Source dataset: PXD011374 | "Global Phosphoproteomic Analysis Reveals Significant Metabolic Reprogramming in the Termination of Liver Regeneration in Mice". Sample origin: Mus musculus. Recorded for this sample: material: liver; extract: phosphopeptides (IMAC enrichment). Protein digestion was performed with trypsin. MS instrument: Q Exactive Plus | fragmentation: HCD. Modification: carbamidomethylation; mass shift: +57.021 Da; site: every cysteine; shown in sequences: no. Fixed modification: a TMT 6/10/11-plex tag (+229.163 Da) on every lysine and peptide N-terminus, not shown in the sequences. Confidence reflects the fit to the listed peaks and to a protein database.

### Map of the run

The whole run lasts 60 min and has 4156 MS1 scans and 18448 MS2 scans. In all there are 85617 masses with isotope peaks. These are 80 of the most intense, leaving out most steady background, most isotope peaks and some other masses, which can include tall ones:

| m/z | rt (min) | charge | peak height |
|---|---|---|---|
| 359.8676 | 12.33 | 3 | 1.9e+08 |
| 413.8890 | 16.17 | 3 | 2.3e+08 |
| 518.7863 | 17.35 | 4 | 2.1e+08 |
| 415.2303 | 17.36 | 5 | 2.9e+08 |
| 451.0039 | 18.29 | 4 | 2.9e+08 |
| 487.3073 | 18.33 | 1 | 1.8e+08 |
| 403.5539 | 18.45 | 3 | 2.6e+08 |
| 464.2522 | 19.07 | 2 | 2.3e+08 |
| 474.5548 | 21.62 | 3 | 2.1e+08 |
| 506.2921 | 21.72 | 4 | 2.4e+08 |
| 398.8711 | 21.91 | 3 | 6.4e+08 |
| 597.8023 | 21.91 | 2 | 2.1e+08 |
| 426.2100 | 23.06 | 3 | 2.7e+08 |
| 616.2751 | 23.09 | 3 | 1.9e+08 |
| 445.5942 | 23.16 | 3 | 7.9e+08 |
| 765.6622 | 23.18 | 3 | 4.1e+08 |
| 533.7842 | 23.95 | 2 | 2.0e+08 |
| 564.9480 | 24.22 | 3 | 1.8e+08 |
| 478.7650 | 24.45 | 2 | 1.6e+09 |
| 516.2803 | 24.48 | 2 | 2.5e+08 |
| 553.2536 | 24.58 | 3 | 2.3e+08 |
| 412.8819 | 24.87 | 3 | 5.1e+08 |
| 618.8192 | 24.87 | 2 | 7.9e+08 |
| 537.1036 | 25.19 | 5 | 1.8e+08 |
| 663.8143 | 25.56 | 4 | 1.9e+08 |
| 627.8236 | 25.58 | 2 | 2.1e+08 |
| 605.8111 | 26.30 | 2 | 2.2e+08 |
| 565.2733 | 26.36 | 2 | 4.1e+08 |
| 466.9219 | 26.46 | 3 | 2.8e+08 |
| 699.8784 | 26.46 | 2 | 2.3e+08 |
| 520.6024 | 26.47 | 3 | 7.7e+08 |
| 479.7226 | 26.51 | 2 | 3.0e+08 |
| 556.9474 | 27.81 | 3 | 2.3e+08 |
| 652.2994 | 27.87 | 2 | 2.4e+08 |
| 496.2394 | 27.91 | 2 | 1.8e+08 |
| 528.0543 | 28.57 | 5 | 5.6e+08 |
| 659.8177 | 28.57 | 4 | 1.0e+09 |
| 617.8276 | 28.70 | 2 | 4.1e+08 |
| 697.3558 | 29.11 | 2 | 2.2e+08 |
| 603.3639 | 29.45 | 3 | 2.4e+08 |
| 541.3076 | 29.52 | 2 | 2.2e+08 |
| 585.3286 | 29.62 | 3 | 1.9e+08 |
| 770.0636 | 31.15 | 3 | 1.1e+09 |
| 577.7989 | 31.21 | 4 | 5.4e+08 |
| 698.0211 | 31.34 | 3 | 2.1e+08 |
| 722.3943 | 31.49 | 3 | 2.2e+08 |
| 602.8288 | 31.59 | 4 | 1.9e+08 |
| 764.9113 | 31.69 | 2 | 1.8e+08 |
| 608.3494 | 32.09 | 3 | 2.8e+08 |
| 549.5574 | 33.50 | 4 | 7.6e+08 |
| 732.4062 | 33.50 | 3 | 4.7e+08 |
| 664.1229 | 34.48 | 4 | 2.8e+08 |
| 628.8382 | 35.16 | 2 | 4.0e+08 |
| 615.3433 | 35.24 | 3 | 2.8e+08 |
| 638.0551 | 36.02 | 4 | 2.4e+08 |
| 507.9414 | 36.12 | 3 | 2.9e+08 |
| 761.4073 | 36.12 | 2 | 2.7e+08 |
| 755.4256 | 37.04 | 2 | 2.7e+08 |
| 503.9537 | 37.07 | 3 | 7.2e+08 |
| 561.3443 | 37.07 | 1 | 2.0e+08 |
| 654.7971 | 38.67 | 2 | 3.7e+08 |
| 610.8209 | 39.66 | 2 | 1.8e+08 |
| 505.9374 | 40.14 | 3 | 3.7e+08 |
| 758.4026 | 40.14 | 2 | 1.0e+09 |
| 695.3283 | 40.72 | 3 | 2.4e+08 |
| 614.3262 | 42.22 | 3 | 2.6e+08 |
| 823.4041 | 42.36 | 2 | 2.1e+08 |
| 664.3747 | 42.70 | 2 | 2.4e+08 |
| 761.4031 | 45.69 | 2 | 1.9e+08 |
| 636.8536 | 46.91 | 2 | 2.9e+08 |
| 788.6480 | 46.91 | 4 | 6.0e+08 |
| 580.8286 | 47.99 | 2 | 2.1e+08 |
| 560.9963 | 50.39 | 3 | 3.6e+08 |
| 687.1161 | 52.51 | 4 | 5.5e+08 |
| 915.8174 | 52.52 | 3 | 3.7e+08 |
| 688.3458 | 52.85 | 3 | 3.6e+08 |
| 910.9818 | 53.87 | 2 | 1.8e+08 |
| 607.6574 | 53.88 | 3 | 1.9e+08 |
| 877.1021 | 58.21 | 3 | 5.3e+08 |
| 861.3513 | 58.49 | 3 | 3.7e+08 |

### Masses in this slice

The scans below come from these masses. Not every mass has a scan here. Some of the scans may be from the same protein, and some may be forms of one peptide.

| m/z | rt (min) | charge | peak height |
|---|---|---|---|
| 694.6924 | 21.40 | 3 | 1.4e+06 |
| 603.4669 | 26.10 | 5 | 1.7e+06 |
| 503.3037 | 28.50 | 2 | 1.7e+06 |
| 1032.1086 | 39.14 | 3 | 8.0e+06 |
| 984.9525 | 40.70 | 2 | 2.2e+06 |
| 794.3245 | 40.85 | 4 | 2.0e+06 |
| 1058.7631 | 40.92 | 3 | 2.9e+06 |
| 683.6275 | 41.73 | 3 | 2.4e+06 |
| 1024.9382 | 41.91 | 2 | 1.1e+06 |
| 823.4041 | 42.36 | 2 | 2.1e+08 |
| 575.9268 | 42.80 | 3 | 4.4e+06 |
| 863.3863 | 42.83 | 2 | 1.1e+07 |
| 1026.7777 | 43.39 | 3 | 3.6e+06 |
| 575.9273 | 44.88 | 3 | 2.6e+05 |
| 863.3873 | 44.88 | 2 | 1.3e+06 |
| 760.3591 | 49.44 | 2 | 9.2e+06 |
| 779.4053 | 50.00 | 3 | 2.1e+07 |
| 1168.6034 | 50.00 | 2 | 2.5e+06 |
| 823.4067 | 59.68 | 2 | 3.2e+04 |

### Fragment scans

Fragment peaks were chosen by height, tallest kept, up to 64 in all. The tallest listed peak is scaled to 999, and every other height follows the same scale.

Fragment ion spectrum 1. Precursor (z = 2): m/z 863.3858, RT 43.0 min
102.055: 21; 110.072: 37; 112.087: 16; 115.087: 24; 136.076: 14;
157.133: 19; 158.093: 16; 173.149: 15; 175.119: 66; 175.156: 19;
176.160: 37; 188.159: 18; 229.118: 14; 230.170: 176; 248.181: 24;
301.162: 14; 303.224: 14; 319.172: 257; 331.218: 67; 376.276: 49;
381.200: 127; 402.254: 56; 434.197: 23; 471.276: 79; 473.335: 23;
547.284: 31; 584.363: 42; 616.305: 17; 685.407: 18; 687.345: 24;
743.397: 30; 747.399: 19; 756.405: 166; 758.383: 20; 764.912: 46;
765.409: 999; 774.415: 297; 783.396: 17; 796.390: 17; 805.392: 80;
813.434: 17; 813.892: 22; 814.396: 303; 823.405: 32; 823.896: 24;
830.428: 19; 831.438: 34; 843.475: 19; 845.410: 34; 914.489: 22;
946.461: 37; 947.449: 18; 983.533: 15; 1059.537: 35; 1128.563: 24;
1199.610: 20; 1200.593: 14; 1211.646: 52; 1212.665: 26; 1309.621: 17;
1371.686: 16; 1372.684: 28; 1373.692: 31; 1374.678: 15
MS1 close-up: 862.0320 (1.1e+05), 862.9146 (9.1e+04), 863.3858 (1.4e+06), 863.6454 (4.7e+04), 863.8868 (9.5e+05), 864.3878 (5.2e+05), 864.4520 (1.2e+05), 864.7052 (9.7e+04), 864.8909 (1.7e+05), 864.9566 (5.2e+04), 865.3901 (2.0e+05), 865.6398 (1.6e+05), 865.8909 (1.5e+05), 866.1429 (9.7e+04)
Labelled peaks:
- 814.40: p-H3PO4++
- 319.17: y3
- 230.17: intact tag
- 471.28: b3-H3PO4
- 331.22: b1
- 175.12: y1
- 402.25: b2
- 584.36: b4-H3PO4
- 946.46: y10-H3PO4
- 1059.54: y11-H3PO4
- 845.41: y9-H3PO4
- 547.28: y5
- 687.35: y7-H3PO4
- 434.20: y4
- 758.38: y8-H3PO4
- 843.48: b7-H3PO4
- 685.41: b5-H3PO4
- 616.31: y6-H3PO4
- 1309.62: b11-H3PO4
- 158.09: y1-NH3
- 112.09: Imm-R-NH3
- 301.16: y3-H2O
- 303.22: a1
Peptide call: TAS(ph)LTSAAS(ph)IDGSR
Match confidence: confident
Alternatives: none

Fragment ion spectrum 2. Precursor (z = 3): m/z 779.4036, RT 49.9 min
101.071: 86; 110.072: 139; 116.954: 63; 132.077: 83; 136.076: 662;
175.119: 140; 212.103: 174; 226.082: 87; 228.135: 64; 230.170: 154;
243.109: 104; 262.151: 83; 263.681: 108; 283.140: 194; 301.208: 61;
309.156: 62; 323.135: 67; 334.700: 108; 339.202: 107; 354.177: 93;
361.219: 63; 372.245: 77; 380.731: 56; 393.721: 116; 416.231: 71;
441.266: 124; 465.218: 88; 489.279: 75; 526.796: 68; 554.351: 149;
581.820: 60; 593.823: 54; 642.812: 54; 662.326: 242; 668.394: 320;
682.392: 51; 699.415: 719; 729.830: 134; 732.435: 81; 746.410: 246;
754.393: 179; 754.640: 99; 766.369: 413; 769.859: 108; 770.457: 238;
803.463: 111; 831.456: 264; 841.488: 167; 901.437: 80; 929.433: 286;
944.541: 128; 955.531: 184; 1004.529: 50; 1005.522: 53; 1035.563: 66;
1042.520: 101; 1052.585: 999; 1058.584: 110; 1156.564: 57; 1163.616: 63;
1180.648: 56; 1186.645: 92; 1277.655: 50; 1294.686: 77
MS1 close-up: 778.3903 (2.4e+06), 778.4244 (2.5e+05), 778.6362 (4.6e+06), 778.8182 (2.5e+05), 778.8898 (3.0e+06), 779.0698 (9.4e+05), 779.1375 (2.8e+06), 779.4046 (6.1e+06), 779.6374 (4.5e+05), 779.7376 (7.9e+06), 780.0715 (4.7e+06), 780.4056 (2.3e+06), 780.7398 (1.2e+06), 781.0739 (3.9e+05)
Labelled peaks:
- 1052.59: y10
- 699.42: y6
- 136.08: Imm-Y
- 766.37: b5
- 668.39: b5-H3PO4
- 929.43: b6
- 831.46: b6-H3PO4
- 770.46: y7
- 283.14: internal PNA
- 955.53: y9
- 212.10: internal PN
- 841.49: y8
- 230.17: intact tag
- 554.35: b4-H3PO4
- 175.12: y1
- 944.54: b7-H3PO4
- 441.27: b3-H3PO4
- 1058.58: b8-H3PO4
- 339.20: internal PLQ
- 243.11: internal NQ
- 1042.52: b7
- 354.18: internal PNAA
- 1186.65: b9-H3PO4
- 101.07: Imm-Q
- 262.15: y2
- 901.44: a6
- 1294.69: y12
- 372.25: b2
- 489.28: y4
- 526.80: y10++
- 1035.56: y10-NH3
- 228.14: internal LN
- 361.22: y3
- 1163.62: y11-NH3
- 301.21: b1
- 581.82: y11-H2O++
- 1156.56: b8
- 1180.65: y11
- 682.39: y6-NH3
- 1277.66: y12-NH3
Peptide call: AAS(ph)LNYLNQPNAAPLQVSR
Match confidence: confident
Alternatives: none

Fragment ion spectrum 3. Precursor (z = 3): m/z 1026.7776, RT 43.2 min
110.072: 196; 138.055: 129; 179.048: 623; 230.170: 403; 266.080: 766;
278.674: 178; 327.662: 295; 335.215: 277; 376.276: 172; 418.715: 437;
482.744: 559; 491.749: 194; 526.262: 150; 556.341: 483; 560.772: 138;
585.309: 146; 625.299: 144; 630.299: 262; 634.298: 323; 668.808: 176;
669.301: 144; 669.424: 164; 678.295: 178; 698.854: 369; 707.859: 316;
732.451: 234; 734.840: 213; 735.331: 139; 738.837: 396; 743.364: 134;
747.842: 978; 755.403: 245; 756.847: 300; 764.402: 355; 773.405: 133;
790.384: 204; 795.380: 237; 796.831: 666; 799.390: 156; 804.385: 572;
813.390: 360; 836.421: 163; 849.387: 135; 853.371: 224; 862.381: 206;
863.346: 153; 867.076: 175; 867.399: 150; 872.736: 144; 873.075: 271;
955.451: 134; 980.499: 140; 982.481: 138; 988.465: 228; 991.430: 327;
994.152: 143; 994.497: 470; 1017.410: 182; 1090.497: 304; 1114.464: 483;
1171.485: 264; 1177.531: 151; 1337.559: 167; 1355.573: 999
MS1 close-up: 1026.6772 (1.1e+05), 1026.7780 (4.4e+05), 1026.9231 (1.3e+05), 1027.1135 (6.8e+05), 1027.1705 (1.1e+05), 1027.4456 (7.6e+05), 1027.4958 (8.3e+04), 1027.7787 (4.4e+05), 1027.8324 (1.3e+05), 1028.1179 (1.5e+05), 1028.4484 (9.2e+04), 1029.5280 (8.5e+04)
Labelled peaks:
- 1355.57: y13
- 266.08: y2
- 796.83: b12-H2O++
- 179.05: y1
- 482.74: b6-H3PO4++
- 556.34: b3-H3PO4
- 1114.46: y10
- 418.72: b5-H3PO4++
- 230.17: intact tag
- 813.39: b13-H3PO4++
- 634.30: b9-H3PO4++
- 756.85: b12-H3PO4++
- 327.66: b3++
- 335.22: b4-H3PO4++
- 1171.49: y11
- 853.37: b13-H2O++
- 734.84: y14++
- 862.38: b13++
- 110.07: Imm-H
- 1017.41: y9
- 278.67: b3-H3PO4++
- 678.30: y13++
- 1337.56: y13-H2O
- 669.42: b4-H3PO4
- 836.42: b5-H3PO4
- 863.35: y7
- 526.26: b7-H3PO4++
- 982.48: b17-H3PO4++
Peptide call: S(ph)RTLS(ph)QSSESGTLPSGPPGHTMEVSC
Match confidence: leaning
Alternatives: SRT(ph)LS(ph)QSSESGTLPSGPPGHTMEVSC (doubtful)
Positional isomers that this scan does not fully resolve.

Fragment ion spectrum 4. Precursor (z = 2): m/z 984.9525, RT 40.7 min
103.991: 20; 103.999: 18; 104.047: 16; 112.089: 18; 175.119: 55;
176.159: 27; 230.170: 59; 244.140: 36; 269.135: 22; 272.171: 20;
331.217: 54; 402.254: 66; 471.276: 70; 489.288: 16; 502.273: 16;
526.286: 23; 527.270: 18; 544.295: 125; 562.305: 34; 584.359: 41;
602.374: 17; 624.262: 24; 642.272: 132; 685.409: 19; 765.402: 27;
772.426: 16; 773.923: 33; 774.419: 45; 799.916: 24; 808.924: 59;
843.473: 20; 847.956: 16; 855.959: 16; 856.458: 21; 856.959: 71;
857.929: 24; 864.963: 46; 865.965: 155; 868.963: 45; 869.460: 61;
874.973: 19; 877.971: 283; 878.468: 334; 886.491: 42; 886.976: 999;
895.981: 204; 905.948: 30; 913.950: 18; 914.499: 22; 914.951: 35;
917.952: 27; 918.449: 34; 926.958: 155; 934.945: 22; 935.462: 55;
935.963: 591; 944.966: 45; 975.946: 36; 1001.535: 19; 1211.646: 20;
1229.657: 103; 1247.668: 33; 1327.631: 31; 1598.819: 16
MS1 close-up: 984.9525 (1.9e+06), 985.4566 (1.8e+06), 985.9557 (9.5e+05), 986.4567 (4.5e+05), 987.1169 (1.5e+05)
Labelled peaks:
- 935.96: p-H3PO4++
- 642.27: y5
- 544.30: y5-H3PO4
- 1229.66: b11-H3PO4
- 471.28: b3-H2O
- 402.25: b2
- 230.17: intact tag
- 175.12: y1
- 331.22: b1
- 584.36: b4-H2O
- 244.14: y2-H3PO4
- 975.95: p-H2O++
- 1327.63: b11
- 765.40: b14-H3PO4++
- 624.26: y5-H2O
- 843.47: b7-H3PO4
- 685.41: b5-H3PO4
- 602.37: b4
- 489.29: b3
Peptide call: TASLT(ph)SAASIDGSRS(ph)R
Match confidence: tentative
Alternatives: TASLTS(ph)AASIDGSRS(ph)R (tentative); TASLTSAAS(ph)IDGSRS(ph)R (doubtful)
Positional isomers that this scan does not fully resolve.

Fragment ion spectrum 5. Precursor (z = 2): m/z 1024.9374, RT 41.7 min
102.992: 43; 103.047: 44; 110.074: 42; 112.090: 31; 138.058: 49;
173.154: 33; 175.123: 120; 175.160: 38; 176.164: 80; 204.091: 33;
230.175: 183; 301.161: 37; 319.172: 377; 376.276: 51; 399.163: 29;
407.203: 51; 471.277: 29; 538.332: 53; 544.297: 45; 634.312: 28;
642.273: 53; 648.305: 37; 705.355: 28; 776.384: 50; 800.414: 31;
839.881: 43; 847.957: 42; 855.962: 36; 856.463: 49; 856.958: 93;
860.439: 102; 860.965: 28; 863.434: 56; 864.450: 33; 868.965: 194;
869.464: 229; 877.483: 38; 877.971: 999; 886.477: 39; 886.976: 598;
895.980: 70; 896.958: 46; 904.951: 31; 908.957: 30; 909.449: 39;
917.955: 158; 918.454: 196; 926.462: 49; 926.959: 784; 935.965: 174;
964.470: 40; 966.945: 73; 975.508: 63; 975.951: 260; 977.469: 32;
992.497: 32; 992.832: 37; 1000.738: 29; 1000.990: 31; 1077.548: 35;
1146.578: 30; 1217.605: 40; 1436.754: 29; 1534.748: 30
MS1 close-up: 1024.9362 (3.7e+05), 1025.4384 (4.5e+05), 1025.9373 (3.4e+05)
Labelled peaks:
- 319.17: y3
- 975.95: p-H3PO4++
- 863.43: y9
- 776.38: y8
- 964.47: y10
- 1217.61: y13-H3PO4
- 301.16: y3-H2O
- 1077.55: y11
- 1146.58: y12-H3PO4
- 634.31: y6
- 705.36: y7
Peptide call: S(ph)RT(ph)AS(ph)LTSAASIDGSR
Match confidence: confident
Alternatives: none

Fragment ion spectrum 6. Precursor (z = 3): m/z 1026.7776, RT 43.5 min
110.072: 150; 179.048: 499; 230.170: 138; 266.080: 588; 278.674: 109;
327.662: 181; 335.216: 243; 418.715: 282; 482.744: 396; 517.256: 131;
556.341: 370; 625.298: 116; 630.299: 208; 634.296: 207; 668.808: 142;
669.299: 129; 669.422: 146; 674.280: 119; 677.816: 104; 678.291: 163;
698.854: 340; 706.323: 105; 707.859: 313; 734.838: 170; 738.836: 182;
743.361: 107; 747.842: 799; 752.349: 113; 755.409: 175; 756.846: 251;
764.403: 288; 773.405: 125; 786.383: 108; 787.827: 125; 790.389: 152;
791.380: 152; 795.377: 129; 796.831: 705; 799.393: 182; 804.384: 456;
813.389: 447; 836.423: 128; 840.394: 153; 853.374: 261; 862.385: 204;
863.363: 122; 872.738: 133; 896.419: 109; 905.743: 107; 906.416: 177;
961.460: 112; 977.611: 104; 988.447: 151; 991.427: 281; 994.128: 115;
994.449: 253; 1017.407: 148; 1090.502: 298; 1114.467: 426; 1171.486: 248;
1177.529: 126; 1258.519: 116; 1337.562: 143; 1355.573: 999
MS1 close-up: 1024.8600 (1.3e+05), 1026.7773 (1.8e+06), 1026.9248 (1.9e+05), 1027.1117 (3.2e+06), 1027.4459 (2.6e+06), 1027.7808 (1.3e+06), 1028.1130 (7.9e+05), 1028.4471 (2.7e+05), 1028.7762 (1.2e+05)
Labelled peaks:
- 1355.57: y13
- 796.83: b12-H2O++
- 266.08: y2
- 179.05: y1
- 813.39: b13-H3PO4++
- 1114.47: y10
- 482.74: b6-H3PO4++
- 556.34: b3-H3PO4
- 418.72: b5-H3PO4++
- 853.37: b13-H2O++
- 756.85: b12-H3PO4++
- 1171.49: y11
- 335.22: b4-H3PO4++
- 634.30: b9-H3PO4++
- 862.39: b13++
- 327.66: b3++
- 734.84: y14++
- 678.29: y13++
- 110.07: Imm-H
- 1017.41: y9
- 669.42: b4-H3PO4
- 1337.56: y13-H2O
- 230.17: intact tag
- 836.42: b5-H3PO4
- 674.28: b9-H2O++
- 1258.52: y12
- 278.67: b3-H3PO4++
- 706.32: b11-H3PO4++
- 677.82: b10-H3PO4++
Peptide call: S(ph)RTLS(ph)QSSESGTLPSGPPGHTMEVSC
Match confidence: leaning
Alternatives: SRT(ph)LS(ph)QSSESGTLPSGPPGHTMEVSC (doubtful)
Positional isomers that this scan does not fully resolve.

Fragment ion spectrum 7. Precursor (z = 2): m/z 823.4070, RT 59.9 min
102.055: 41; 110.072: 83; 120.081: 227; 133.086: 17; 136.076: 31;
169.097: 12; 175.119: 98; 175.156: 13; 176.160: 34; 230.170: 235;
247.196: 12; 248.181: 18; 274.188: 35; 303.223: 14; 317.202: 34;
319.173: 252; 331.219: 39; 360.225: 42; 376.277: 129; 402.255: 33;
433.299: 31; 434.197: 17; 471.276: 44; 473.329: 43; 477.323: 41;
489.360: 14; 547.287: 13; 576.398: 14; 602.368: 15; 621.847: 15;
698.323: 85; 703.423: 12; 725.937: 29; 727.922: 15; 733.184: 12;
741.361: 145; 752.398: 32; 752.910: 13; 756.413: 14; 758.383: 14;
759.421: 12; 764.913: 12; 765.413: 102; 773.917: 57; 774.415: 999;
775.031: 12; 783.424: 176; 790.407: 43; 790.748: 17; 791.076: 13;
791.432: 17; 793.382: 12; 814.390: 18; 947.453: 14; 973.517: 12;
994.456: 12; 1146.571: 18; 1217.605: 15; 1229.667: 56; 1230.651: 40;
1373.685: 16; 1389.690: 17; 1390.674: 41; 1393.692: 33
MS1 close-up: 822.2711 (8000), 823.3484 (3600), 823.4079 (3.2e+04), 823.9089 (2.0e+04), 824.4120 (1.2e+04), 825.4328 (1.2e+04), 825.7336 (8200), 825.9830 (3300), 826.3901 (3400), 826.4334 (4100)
Relative to scan 1, the neutral mass is about 79.96 Da lighter. The peaks in common include scan 1's b1, b2, y1, y3, y4 and y5.
Labelled peaks:
- 774.42: p-H3PO4++
- 319.17: y3
- 230.17: intact tag
- 175.12: y1
- 1229.67: b11-H3PO4
- 471.28: b3-H2O
- 331.22: b1
- 402.26: b2
- 1146.57: y12-H3PO4
- 814.39: p-H2O++
- 434.20: y4
- 1373.69: b13-H3PO4
- 602.37: b4
- 1217.61: y13-H3PO4
- 758.38: y8-H3PO4
- 303.22: a1
- 547.29: y5
- 703.42: b5
Peptide call: TASLTSAAS(ph)IDGSR
Match confidence: leaning
Alternatives: TASLTS(ph)AASIDGSR (doubtful)
Positional isomers that this scan does not fully resolve.

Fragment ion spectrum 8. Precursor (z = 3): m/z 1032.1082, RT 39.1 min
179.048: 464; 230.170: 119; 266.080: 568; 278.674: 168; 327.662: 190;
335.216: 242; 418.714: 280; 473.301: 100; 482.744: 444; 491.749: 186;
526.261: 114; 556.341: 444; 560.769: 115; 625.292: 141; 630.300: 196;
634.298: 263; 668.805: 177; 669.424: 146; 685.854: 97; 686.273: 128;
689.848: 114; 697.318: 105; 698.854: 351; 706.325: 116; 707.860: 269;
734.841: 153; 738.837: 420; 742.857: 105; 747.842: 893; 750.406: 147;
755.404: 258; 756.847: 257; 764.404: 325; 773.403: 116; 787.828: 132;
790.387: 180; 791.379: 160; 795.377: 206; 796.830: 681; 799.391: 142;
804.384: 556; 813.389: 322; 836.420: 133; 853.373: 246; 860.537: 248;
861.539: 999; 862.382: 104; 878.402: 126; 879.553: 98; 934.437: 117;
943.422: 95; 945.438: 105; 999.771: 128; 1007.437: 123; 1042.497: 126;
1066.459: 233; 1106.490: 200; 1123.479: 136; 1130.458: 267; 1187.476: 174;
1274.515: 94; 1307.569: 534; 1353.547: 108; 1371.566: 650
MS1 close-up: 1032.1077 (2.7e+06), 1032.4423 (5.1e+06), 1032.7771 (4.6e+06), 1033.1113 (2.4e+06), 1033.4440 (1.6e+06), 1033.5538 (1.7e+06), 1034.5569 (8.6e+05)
Labelled peaks:
- 796.83: b12-H2O++
- 1371.57: y13
- 266.08: y2
- 1307.57: y13-CH4SO
- 179.05: y1
- 482.74: b6-H3PO4++
- 556.34: b3-H3PO4
- 813.39: b13-H3PO4++
- 418.71: b5-H3PO4++
- 1130.46: y10
- 634.30: b9-H3PO4++
- 756.85: b12-H3PO4++
- 853.37: b13-H2O++
- 335.22: b4-H3PO4++
- 1066.46: y10-CH4SO
- 327.66: b3++
- 1187.48: y11
- 278.67: b3-H3PO4++
- 669.42: b4-H3PO4
- 1123.48: y11-CH4SO
- 836.42: b5-H3PO4
- 230.17: intact tag
- 706.33: b11-H3PO4++
- 526.26: b7-H3PO4++
- 1353.55: y13-H2O
- 862.38: b13++
- 473.30: b2
- 1274.52: y12
Peptide call: SRT(ph)LS(ph)QSSESGTLPSGPPGHTM(ox)EVSC
Match confidence: leaning
Alternatives: S(ph)RTLS(ph)QSSESGTLPSGPPGHTM(ox)EVSC (doubtful)
Positional isomers that this scan does not fully resolve.

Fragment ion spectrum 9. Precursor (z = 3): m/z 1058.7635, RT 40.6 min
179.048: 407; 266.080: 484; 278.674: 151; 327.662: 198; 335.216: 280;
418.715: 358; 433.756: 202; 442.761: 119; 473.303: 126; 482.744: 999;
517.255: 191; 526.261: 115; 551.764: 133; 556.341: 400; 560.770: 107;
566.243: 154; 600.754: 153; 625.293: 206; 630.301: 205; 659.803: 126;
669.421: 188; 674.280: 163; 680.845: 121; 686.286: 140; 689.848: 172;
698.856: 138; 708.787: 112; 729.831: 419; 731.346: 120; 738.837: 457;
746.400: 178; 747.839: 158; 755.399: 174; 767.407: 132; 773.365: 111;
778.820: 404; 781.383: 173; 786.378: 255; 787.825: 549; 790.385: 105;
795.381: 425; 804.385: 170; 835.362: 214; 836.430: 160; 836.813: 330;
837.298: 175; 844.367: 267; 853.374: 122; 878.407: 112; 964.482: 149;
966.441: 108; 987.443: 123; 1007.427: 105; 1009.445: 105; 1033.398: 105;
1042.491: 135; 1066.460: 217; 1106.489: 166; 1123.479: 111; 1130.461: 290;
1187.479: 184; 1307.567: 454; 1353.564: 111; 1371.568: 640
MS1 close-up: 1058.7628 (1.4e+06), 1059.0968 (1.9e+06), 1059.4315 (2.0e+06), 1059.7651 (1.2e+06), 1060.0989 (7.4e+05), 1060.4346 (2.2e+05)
Labelled peaks:
- 482.74: b6-H3PO4++
- 1371.57: y13
- 266.08: y2
- 179.05: y1
- 556.34: b3-H3PO4
- 418.72: b5-H3PO4++
- 836.81: b12-H2O++
- 1130.46: y10
- 335.22: b4-H3PO4++
- 327.66: b3++
- 669.42: b4-H3PO4
- 1187.48: y11
- 674.28: b9-H3PO4++
- 836.43: b5-H3PO4
- 566.24: b7-H2O++
- 278.67: b3-H3PO4++
- 964.48: b6-H3PO4
- 686.29: y13++
- 767.41: b4
- 473.30: b2
- 853.37: b13-H3PO4++
- 526.26: b7-H3PO4++
- 1353.56: y13-H2O
- 1033.40: y9
Peptide call: SRT(ph)LS(ph)QSS(ph)ESGTLPSGPP(ox)GHTMEVSC
Match confidence: doubtful
Alternatives: SRT(ph)LS(ph)QS(ph)SESGTLPSGPPGHTM(ox)EVSC (doubtful); SRT(ph)LS(ph)QSS(ph)ESGTLPSGPPGHTM(ox)EVSC (doubtful); S(ph)RTLS(ph)QS(ph)SESGTLPSGPPGHTM(ox)EVSC (doubtful)
Positional isomers that this scan does not fully resolve.

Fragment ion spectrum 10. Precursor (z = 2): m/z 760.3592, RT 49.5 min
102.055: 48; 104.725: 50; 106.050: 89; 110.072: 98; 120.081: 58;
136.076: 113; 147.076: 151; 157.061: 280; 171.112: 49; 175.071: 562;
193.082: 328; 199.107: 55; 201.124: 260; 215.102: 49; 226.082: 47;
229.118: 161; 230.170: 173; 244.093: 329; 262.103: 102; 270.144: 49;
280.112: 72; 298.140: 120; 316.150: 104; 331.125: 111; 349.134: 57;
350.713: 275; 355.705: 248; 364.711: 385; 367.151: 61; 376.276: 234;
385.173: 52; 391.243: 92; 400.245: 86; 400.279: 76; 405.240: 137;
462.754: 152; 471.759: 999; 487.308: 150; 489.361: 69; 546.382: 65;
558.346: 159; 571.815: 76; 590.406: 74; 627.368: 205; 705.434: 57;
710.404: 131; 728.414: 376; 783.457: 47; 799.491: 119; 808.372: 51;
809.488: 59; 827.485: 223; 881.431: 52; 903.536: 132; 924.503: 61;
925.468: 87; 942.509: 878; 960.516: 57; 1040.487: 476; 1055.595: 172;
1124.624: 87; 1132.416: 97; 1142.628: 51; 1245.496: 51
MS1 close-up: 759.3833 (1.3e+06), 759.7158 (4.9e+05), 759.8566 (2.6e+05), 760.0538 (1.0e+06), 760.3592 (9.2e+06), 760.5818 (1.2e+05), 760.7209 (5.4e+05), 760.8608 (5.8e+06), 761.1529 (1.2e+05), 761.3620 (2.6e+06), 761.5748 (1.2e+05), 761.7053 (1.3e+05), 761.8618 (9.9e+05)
Labelled peaks:
- 942.51: b8-H3PO4
- 175.07: y2-H2O
- 1040.49: b8
- 728.41: b6-H3PO4
- 193.08: y2
- 201.12: internal LS
- 827.49: b7-H3PO4
- 627.37: b5-H3PO4
- 230.17: intact tag
- 1055.60: b9-H3PO4
- 229.12: internal DL
- 558.35: b4
- 487.31: b3
- 298.14: internal TVD-H2O
- 316.15: internal TVD
- 262.10: y3-H2O
- 106.05: y1
- 925.47: b7
- 400.28: b2
- 280.11: y3
- 367.15: y4
- 349.13: y4-H2O
- 1142.63: b10-H3PO4
- 808.37: b6-H2O
- 215.10: internal VD
Peptide call: GLSAS(ph)TVDLSSSS
Match confidence: fairly confident
Alternatives: GLSAST(ph)VDLSSSS (doubtful)
Positional isomers that this scan does not fully resolve.

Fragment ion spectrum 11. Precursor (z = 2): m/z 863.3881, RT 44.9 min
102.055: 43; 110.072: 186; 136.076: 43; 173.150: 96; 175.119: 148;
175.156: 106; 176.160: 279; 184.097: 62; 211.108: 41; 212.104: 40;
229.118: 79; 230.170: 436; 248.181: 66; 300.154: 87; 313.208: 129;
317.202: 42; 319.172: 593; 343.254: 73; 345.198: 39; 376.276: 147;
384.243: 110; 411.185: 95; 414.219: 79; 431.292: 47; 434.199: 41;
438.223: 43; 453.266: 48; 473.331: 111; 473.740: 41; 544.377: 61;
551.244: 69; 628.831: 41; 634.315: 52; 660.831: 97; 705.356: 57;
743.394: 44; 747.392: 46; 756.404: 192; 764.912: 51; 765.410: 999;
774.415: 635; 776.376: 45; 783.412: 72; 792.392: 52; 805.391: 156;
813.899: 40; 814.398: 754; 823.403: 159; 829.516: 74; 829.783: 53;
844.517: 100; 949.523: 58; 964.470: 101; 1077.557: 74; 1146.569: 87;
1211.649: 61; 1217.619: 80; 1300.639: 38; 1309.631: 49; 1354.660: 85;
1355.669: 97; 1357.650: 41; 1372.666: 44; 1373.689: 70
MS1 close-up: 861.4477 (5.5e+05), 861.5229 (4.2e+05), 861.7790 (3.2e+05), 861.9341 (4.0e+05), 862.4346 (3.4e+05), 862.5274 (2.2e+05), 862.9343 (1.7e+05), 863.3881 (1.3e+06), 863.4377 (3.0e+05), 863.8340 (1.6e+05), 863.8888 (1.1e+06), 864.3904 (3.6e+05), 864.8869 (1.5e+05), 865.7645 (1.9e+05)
Same precursor as scan 1, but 2 min later. A modification may sit on another residue here, which would move the fragments between the two sites. The peaks in common include that scan's y1, y3 and y4.
Labelled peaks:
- 814.40: p-H3PO4++
- 319.17: y3
- 230.17: intact tag
- 175.12: y1
- 384.24: b2-H3PO4
- 964.47: y10
- 411.19: b1
- 1146.57: y12-H3PO4
- 1217.62: y13-H3PO4
- 1077.56: y11
- 551.24: b3-H3PO4
- 705.36: y7
- 634.32: y6
- 1309.63: b11-H3PO4
- 434.20: y4
Peptide call: T(ph)AS(ph)LTSAASIDGSR
Match confidence: confident
Alternatives: none

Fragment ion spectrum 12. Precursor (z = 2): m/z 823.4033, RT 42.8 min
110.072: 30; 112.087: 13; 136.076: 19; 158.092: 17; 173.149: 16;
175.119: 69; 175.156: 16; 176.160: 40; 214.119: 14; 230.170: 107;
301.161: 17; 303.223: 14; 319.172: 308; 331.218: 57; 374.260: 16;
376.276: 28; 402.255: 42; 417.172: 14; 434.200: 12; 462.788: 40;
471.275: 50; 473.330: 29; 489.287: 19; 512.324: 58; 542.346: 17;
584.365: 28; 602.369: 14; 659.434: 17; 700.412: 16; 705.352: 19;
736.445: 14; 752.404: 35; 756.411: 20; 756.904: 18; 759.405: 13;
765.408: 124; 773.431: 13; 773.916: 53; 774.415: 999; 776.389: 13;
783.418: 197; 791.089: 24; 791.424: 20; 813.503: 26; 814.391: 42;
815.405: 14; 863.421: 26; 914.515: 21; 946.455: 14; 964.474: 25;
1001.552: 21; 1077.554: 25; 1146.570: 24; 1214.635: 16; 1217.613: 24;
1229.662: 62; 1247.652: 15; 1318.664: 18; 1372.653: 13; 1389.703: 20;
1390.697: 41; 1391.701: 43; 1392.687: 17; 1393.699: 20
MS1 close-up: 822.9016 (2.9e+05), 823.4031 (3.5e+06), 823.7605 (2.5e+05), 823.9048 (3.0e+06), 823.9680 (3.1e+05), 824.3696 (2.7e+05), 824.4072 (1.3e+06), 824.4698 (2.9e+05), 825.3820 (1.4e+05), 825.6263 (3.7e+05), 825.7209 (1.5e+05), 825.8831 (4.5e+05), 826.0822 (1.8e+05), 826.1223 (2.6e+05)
Against scan 1, the neutral mass is about 79.97 Da lighter. Recurring here: that scan's b1, b2, y1, y3 and y4.
Labelled peaks:
- 774.42: p-H3PO4++
- 319.17: y3
- 230.17: intact tag
- 175.12: y1
- 1229.66: b11-H3PO4
- 331.22: b1
- 471.28: b3-H3PO4
- 402.26: b2
- 814.39: p-H2O++
- 584.37: b4-H3PO4
- 863.42: y9
- 1077.55: y11
- 964.47: y10
- 1146.57: y12-H3PO4
- 1217.61: y13-H3PO4
- 914.52: b8-H3PO4
- 1001.55: b9-H3PO4
- 705.35: y7
- 301.16: y3-H2O
- 158.09: y1-NH3
- 374.26: a2
- 417.17: y4-NH3
- 946.46: y10-H2O
- 303.22: a1
- 776.39: y8
- 112.09: Imm-R-NH3
- 434.20: y4
Peptide call: TAS(ph)LTSAASIDGSR
Match confidence: leaning
Alternatives: TASLT(ph)SAASIDGSR (doubtful)
Positional isomers that this scan does not fully resolve.

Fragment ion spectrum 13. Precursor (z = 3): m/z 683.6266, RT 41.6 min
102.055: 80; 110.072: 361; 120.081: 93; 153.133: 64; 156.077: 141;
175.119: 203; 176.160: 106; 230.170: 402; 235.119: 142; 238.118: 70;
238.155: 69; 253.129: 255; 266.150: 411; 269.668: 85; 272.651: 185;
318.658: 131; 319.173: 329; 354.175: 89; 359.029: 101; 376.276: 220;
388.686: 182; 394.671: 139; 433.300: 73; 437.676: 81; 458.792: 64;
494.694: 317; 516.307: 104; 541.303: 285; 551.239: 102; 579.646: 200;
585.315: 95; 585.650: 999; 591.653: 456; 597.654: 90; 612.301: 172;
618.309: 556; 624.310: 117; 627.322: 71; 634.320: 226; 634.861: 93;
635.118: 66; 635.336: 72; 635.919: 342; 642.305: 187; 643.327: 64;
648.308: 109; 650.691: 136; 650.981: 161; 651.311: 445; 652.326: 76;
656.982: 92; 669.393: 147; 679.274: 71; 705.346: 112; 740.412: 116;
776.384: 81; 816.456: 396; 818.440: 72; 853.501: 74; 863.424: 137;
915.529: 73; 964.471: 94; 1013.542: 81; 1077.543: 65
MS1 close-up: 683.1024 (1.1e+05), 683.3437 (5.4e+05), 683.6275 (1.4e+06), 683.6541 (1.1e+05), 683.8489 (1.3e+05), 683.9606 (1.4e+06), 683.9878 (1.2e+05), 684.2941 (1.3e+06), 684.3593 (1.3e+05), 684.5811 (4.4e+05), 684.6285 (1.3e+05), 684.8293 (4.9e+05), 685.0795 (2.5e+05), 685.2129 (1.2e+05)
The same neutral mass as scan 5, in a different charge state and at about the same time. The peaks in common include scan 5's y3, y6, y7, y8, y9, y10 and y11.
Labelled peaks:
- 230.17: intact tag
- 319.17: y3
- 634.32: y6
- 175.12: y1
- 863.42: y9
- 318.66: b3-H3PO4++
- 705.35: y7
- 964.47: y10
- 354.18: b4-H3PO4++
- 776.38: y8
- 437.68: b5-H3PO4++
- 1077.54: y11
Peptide call: S(ph)RT(ph)AS(ph)LTSAASIDGSR
Match confidence: fairly confident
Alternatives: none

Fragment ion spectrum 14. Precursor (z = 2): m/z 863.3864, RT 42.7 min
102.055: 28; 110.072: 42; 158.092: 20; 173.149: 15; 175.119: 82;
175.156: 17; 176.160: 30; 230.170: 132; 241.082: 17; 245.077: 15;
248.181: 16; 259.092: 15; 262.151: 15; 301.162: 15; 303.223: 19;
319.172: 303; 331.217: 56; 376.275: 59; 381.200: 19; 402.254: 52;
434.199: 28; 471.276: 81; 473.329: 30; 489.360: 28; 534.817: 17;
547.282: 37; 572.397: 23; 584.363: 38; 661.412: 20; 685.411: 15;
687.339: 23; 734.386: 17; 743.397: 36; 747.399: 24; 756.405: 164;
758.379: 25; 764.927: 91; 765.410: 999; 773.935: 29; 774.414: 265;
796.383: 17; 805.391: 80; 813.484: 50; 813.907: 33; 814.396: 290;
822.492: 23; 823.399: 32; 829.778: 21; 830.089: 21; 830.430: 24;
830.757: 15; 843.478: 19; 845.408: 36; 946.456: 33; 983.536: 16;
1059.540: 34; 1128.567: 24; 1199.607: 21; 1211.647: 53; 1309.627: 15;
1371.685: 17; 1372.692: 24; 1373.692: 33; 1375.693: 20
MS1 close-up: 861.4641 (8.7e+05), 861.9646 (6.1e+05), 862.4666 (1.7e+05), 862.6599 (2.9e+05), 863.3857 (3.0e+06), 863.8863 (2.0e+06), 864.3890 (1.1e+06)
Same precursor as scan 1 and at about the same time. Shared peaks include that scan's b1, b2, y1, y3, y4 and y5.
Labelled peaks:
- 319.17: y3
- 814.40: p-H3PO4++
- 230.17: intact tag
- 175.12: y1
- 471.28: b3-H3PO4
- 331.22: b1
- 402.25: b2
- 584.36: b4-H3PO4
- 547.28: y5
- 845.41: y9-H3PO4
- 1059.54: y11-H3PO4
- 946.46: y10-H3PO4
- 434.20: y4
- 758.38: y8-H3PO4
- 687.34: y7-H3PO4
- 158.09: y1-NH3
- 303.22: a1
- 843.48: b7-H3PO4
- 685.41: b5-H3PO4
- 301.16: y3-H2O
- 262.15: y2
- 1309.63: b11-H3PO4
Peptide call: TAS(ph)LTSAAS(ph)IDGSR
Match confidence: confident
Alternatives: none

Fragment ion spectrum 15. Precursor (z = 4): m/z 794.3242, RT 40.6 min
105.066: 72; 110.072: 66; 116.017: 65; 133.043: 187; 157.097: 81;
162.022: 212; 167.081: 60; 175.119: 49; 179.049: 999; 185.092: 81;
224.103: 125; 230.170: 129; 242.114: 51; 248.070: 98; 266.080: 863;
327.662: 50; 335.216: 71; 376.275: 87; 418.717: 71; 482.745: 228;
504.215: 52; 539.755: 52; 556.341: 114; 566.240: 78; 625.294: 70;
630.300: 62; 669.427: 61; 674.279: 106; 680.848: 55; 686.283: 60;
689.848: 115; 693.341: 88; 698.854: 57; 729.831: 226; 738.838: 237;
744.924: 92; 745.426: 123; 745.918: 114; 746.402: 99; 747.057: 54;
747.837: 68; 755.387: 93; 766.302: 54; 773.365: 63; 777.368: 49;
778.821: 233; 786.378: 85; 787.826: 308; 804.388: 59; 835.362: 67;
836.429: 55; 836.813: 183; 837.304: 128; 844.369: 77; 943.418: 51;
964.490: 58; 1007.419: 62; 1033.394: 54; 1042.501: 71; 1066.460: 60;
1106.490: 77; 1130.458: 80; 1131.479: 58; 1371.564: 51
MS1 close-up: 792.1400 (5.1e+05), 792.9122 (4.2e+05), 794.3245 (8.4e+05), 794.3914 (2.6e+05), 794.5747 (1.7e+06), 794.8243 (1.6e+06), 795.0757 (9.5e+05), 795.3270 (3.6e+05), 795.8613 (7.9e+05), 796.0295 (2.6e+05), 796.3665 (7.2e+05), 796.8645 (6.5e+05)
Labelled peaks:
- 179.05: y1
- 266.08: y2
- 482.75: b6-H3PO4++
- 133.04: Imm-C(cam)
- 836.81: b12-H2O++
- 230.17: intact tag
- 837.30: b12-NH3++
- 224.10: internal PSG-H2O
- 556.34: b3-H3PO4
- 674.28: b9-H3PO4++
- 248.07: y2-H2O
- 185.09: internal PS
- 157.10: internal PS-CO
- 1130.46: y10
- 566.24: b7-H3PO4++
- 418.72: b5-H3PO4++
- 335.22: b4-H3PO4++
- 110.07: Imm-H
- 669.43: b4-H3PO4
- 1066.46: y10-CH4SO
- 686.28: y13++
- 167.08: internal PS-H2O
- 964.49: b6-H3PO4
- 1131.48: b7-H3PO4
- 836.43: b5-H3PO4
- 1033.39: y9
- 1371.56: y13
- 242.11: internal PSG
- 327.66: b3++
Peptide call: S(ph)RTLS(ph)QS(ph)SESGTLPSGPPGHTM(ox)EVSC
Match confidence: tentative
Alternatives: SRT(ph)LS(ph)QS(ph)SESGTLPSGPPGHTM(ox)EVSC (doubtful)
Positional isomers that this scan does not fully resolve.

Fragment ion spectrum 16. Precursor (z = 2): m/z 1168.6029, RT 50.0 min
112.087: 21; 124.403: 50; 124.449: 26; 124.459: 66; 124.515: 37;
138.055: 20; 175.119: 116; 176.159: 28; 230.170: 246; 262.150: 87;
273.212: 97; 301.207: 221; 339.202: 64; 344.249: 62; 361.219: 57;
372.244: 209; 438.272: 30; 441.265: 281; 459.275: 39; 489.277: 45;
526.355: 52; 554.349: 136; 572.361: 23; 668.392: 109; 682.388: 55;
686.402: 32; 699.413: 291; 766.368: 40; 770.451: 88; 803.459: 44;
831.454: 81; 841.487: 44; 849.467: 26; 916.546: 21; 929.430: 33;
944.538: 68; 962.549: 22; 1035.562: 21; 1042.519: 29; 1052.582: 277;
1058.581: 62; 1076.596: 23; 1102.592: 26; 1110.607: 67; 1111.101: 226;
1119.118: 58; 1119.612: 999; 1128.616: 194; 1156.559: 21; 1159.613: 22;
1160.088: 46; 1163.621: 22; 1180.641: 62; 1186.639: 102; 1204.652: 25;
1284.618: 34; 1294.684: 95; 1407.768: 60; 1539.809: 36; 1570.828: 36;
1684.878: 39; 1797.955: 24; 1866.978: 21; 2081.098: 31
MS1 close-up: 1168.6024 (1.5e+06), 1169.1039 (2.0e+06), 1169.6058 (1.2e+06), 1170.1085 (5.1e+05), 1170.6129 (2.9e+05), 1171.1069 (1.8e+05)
The same neutral mass as scan 2, at another charge and at about the same time. The peaks in common include that scan's y3, y4, y6, y7, y8, y10, y11 and y12.
Labelled peaks:
- 1119.61: p-H3PO4++
- 699.41: y6
- 441.27: b3-H3PO4
- 1052.58: y10
- 230.17: intact tag
- 301.21: b1
- 372.24: b2
- 554.35: b4-H3PO4
- 175.12: y1
- 668.39: b5-H3PO4
- 1186.64: b9-H3PO4
- 273.21: a1
- 1294.68: y12
- 770.45: y7
- 262.15: y2
- 831.45: b6-H3PO4
- 944.54: b7-H3PO4
- 339.20: internal PLQ
- 1180.64: y11
- 344.25: a2
- 1058.58: b8-H3PO4
- 1407.77: y13
- 361.22: y3
- 682.39: y6-NH3
- 1160.09: p-NH3++
- 489.28: y4
- 841.49: y8
- 766.37: b5
- 1684.88: y15
- 1570.83: y14
- 1539.81: b13-H3PO4
- 1284.62: b9
- 929.43: b6
- 438.27: internal PLQV
- 1042.52: b7
- 1797.96: y16
- 1163.62: y11-NH3
- 112.09: Imm-R-NH3
- 1866.98: y17-H3PO4
- 1035.56: y10-NH3
- 1156.56: b8
Peptide call: AAS(ph)LNYLNQPNAAPLQVSR
Match confidence: confident
Alternatives: none

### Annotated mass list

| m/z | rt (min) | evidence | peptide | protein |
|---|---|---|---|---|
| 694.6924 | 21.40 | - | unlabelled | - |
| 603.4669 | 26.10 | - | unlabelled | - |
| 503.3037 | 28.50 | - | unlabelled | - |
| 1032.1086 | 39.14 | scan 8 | SRT(ph)LS(ph)QSSESGTLPSGPPGHTM(ox)EVSC (site uncertain) | Ndrg2 |
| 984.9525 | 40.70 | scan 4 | TASLT(ph)SAASIDGSRS(ph)R (site uncertain) | Ndrg2 |
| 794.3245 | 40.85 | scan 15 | S(ph)RTLS(ph)QS(ph)SESGTLPSGPPGHTM(ox)EVSC (uncertain) | Ndrg2, if the peptide is right |
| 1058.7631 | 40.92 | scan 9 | SRT(ph)LS(ph)QSS(ph)ESGTLPSGPP(ox)GHTMEVSC (site uncertain) | Ndrg2 |
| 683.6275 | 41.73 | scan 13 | S(ph)RT(ph)AS(ph)LTSAASIDGSR | Ndrg2 |
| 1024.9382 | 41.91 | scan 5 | S(ph)RT(ph)AS(ph)LTSAASIDGSR | Ndrg2 |
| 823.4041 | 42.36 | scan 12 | TAS(ph)LTSAASIDGSR (site uncertain) | Ndrg2 |
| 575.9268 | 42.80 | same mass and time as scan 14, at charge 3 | TAS(ph)LTSAAS(ph)IDGSR | Ndrg2 |
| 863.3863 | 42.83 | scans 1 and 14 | TAS(ph)LTSAAS(ph)IDGSR | Ndrg2 |
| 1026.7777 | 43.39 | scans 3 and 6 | S(ph)RTLS(ph)QSSESGTLPSGPPGHTMEVSC (site uncertain) | Ndrg2 |
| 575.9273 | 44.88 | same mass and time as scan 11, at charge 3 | T(ph)AS(ph)LTSAASIDGSR | Ndrg2 |
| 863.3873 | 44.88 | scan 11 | T(ph)AS(ph)LTSAASIDGSR | Ndrg2 |
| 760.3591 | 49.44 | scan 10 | GLSAS(ph)TVDLSSSS (site uncertain) | Klc4 |
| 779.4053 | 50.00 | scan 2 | AAS(ph)LNYLNQPNAAPLQVSR | Klc4 |
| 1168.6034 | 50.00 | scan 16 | AAS(ph)LNYLNQPNAAPLQVSR | Klc4 |
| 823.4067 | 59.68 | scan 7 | TASLTSAAS(ph)IDGSR (site uncertain) | Ndrg2 |

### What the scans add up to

- Scans 1, 3, 4, 5, 6, 7, 8, 9, 11, 12, 13 and 14: 4 peptides of Protein NDRG2 (Ndrg2, Q9QYG0). These scans cover residues 328-371 of its 371 residues. Scan 15 may belong here too.
- Scans 2, 10 and 16: 2 peptides of Kinesin light chain 4 (Klc4, Q9DBS5). These scans cover residues 588-619 of its 619 residues.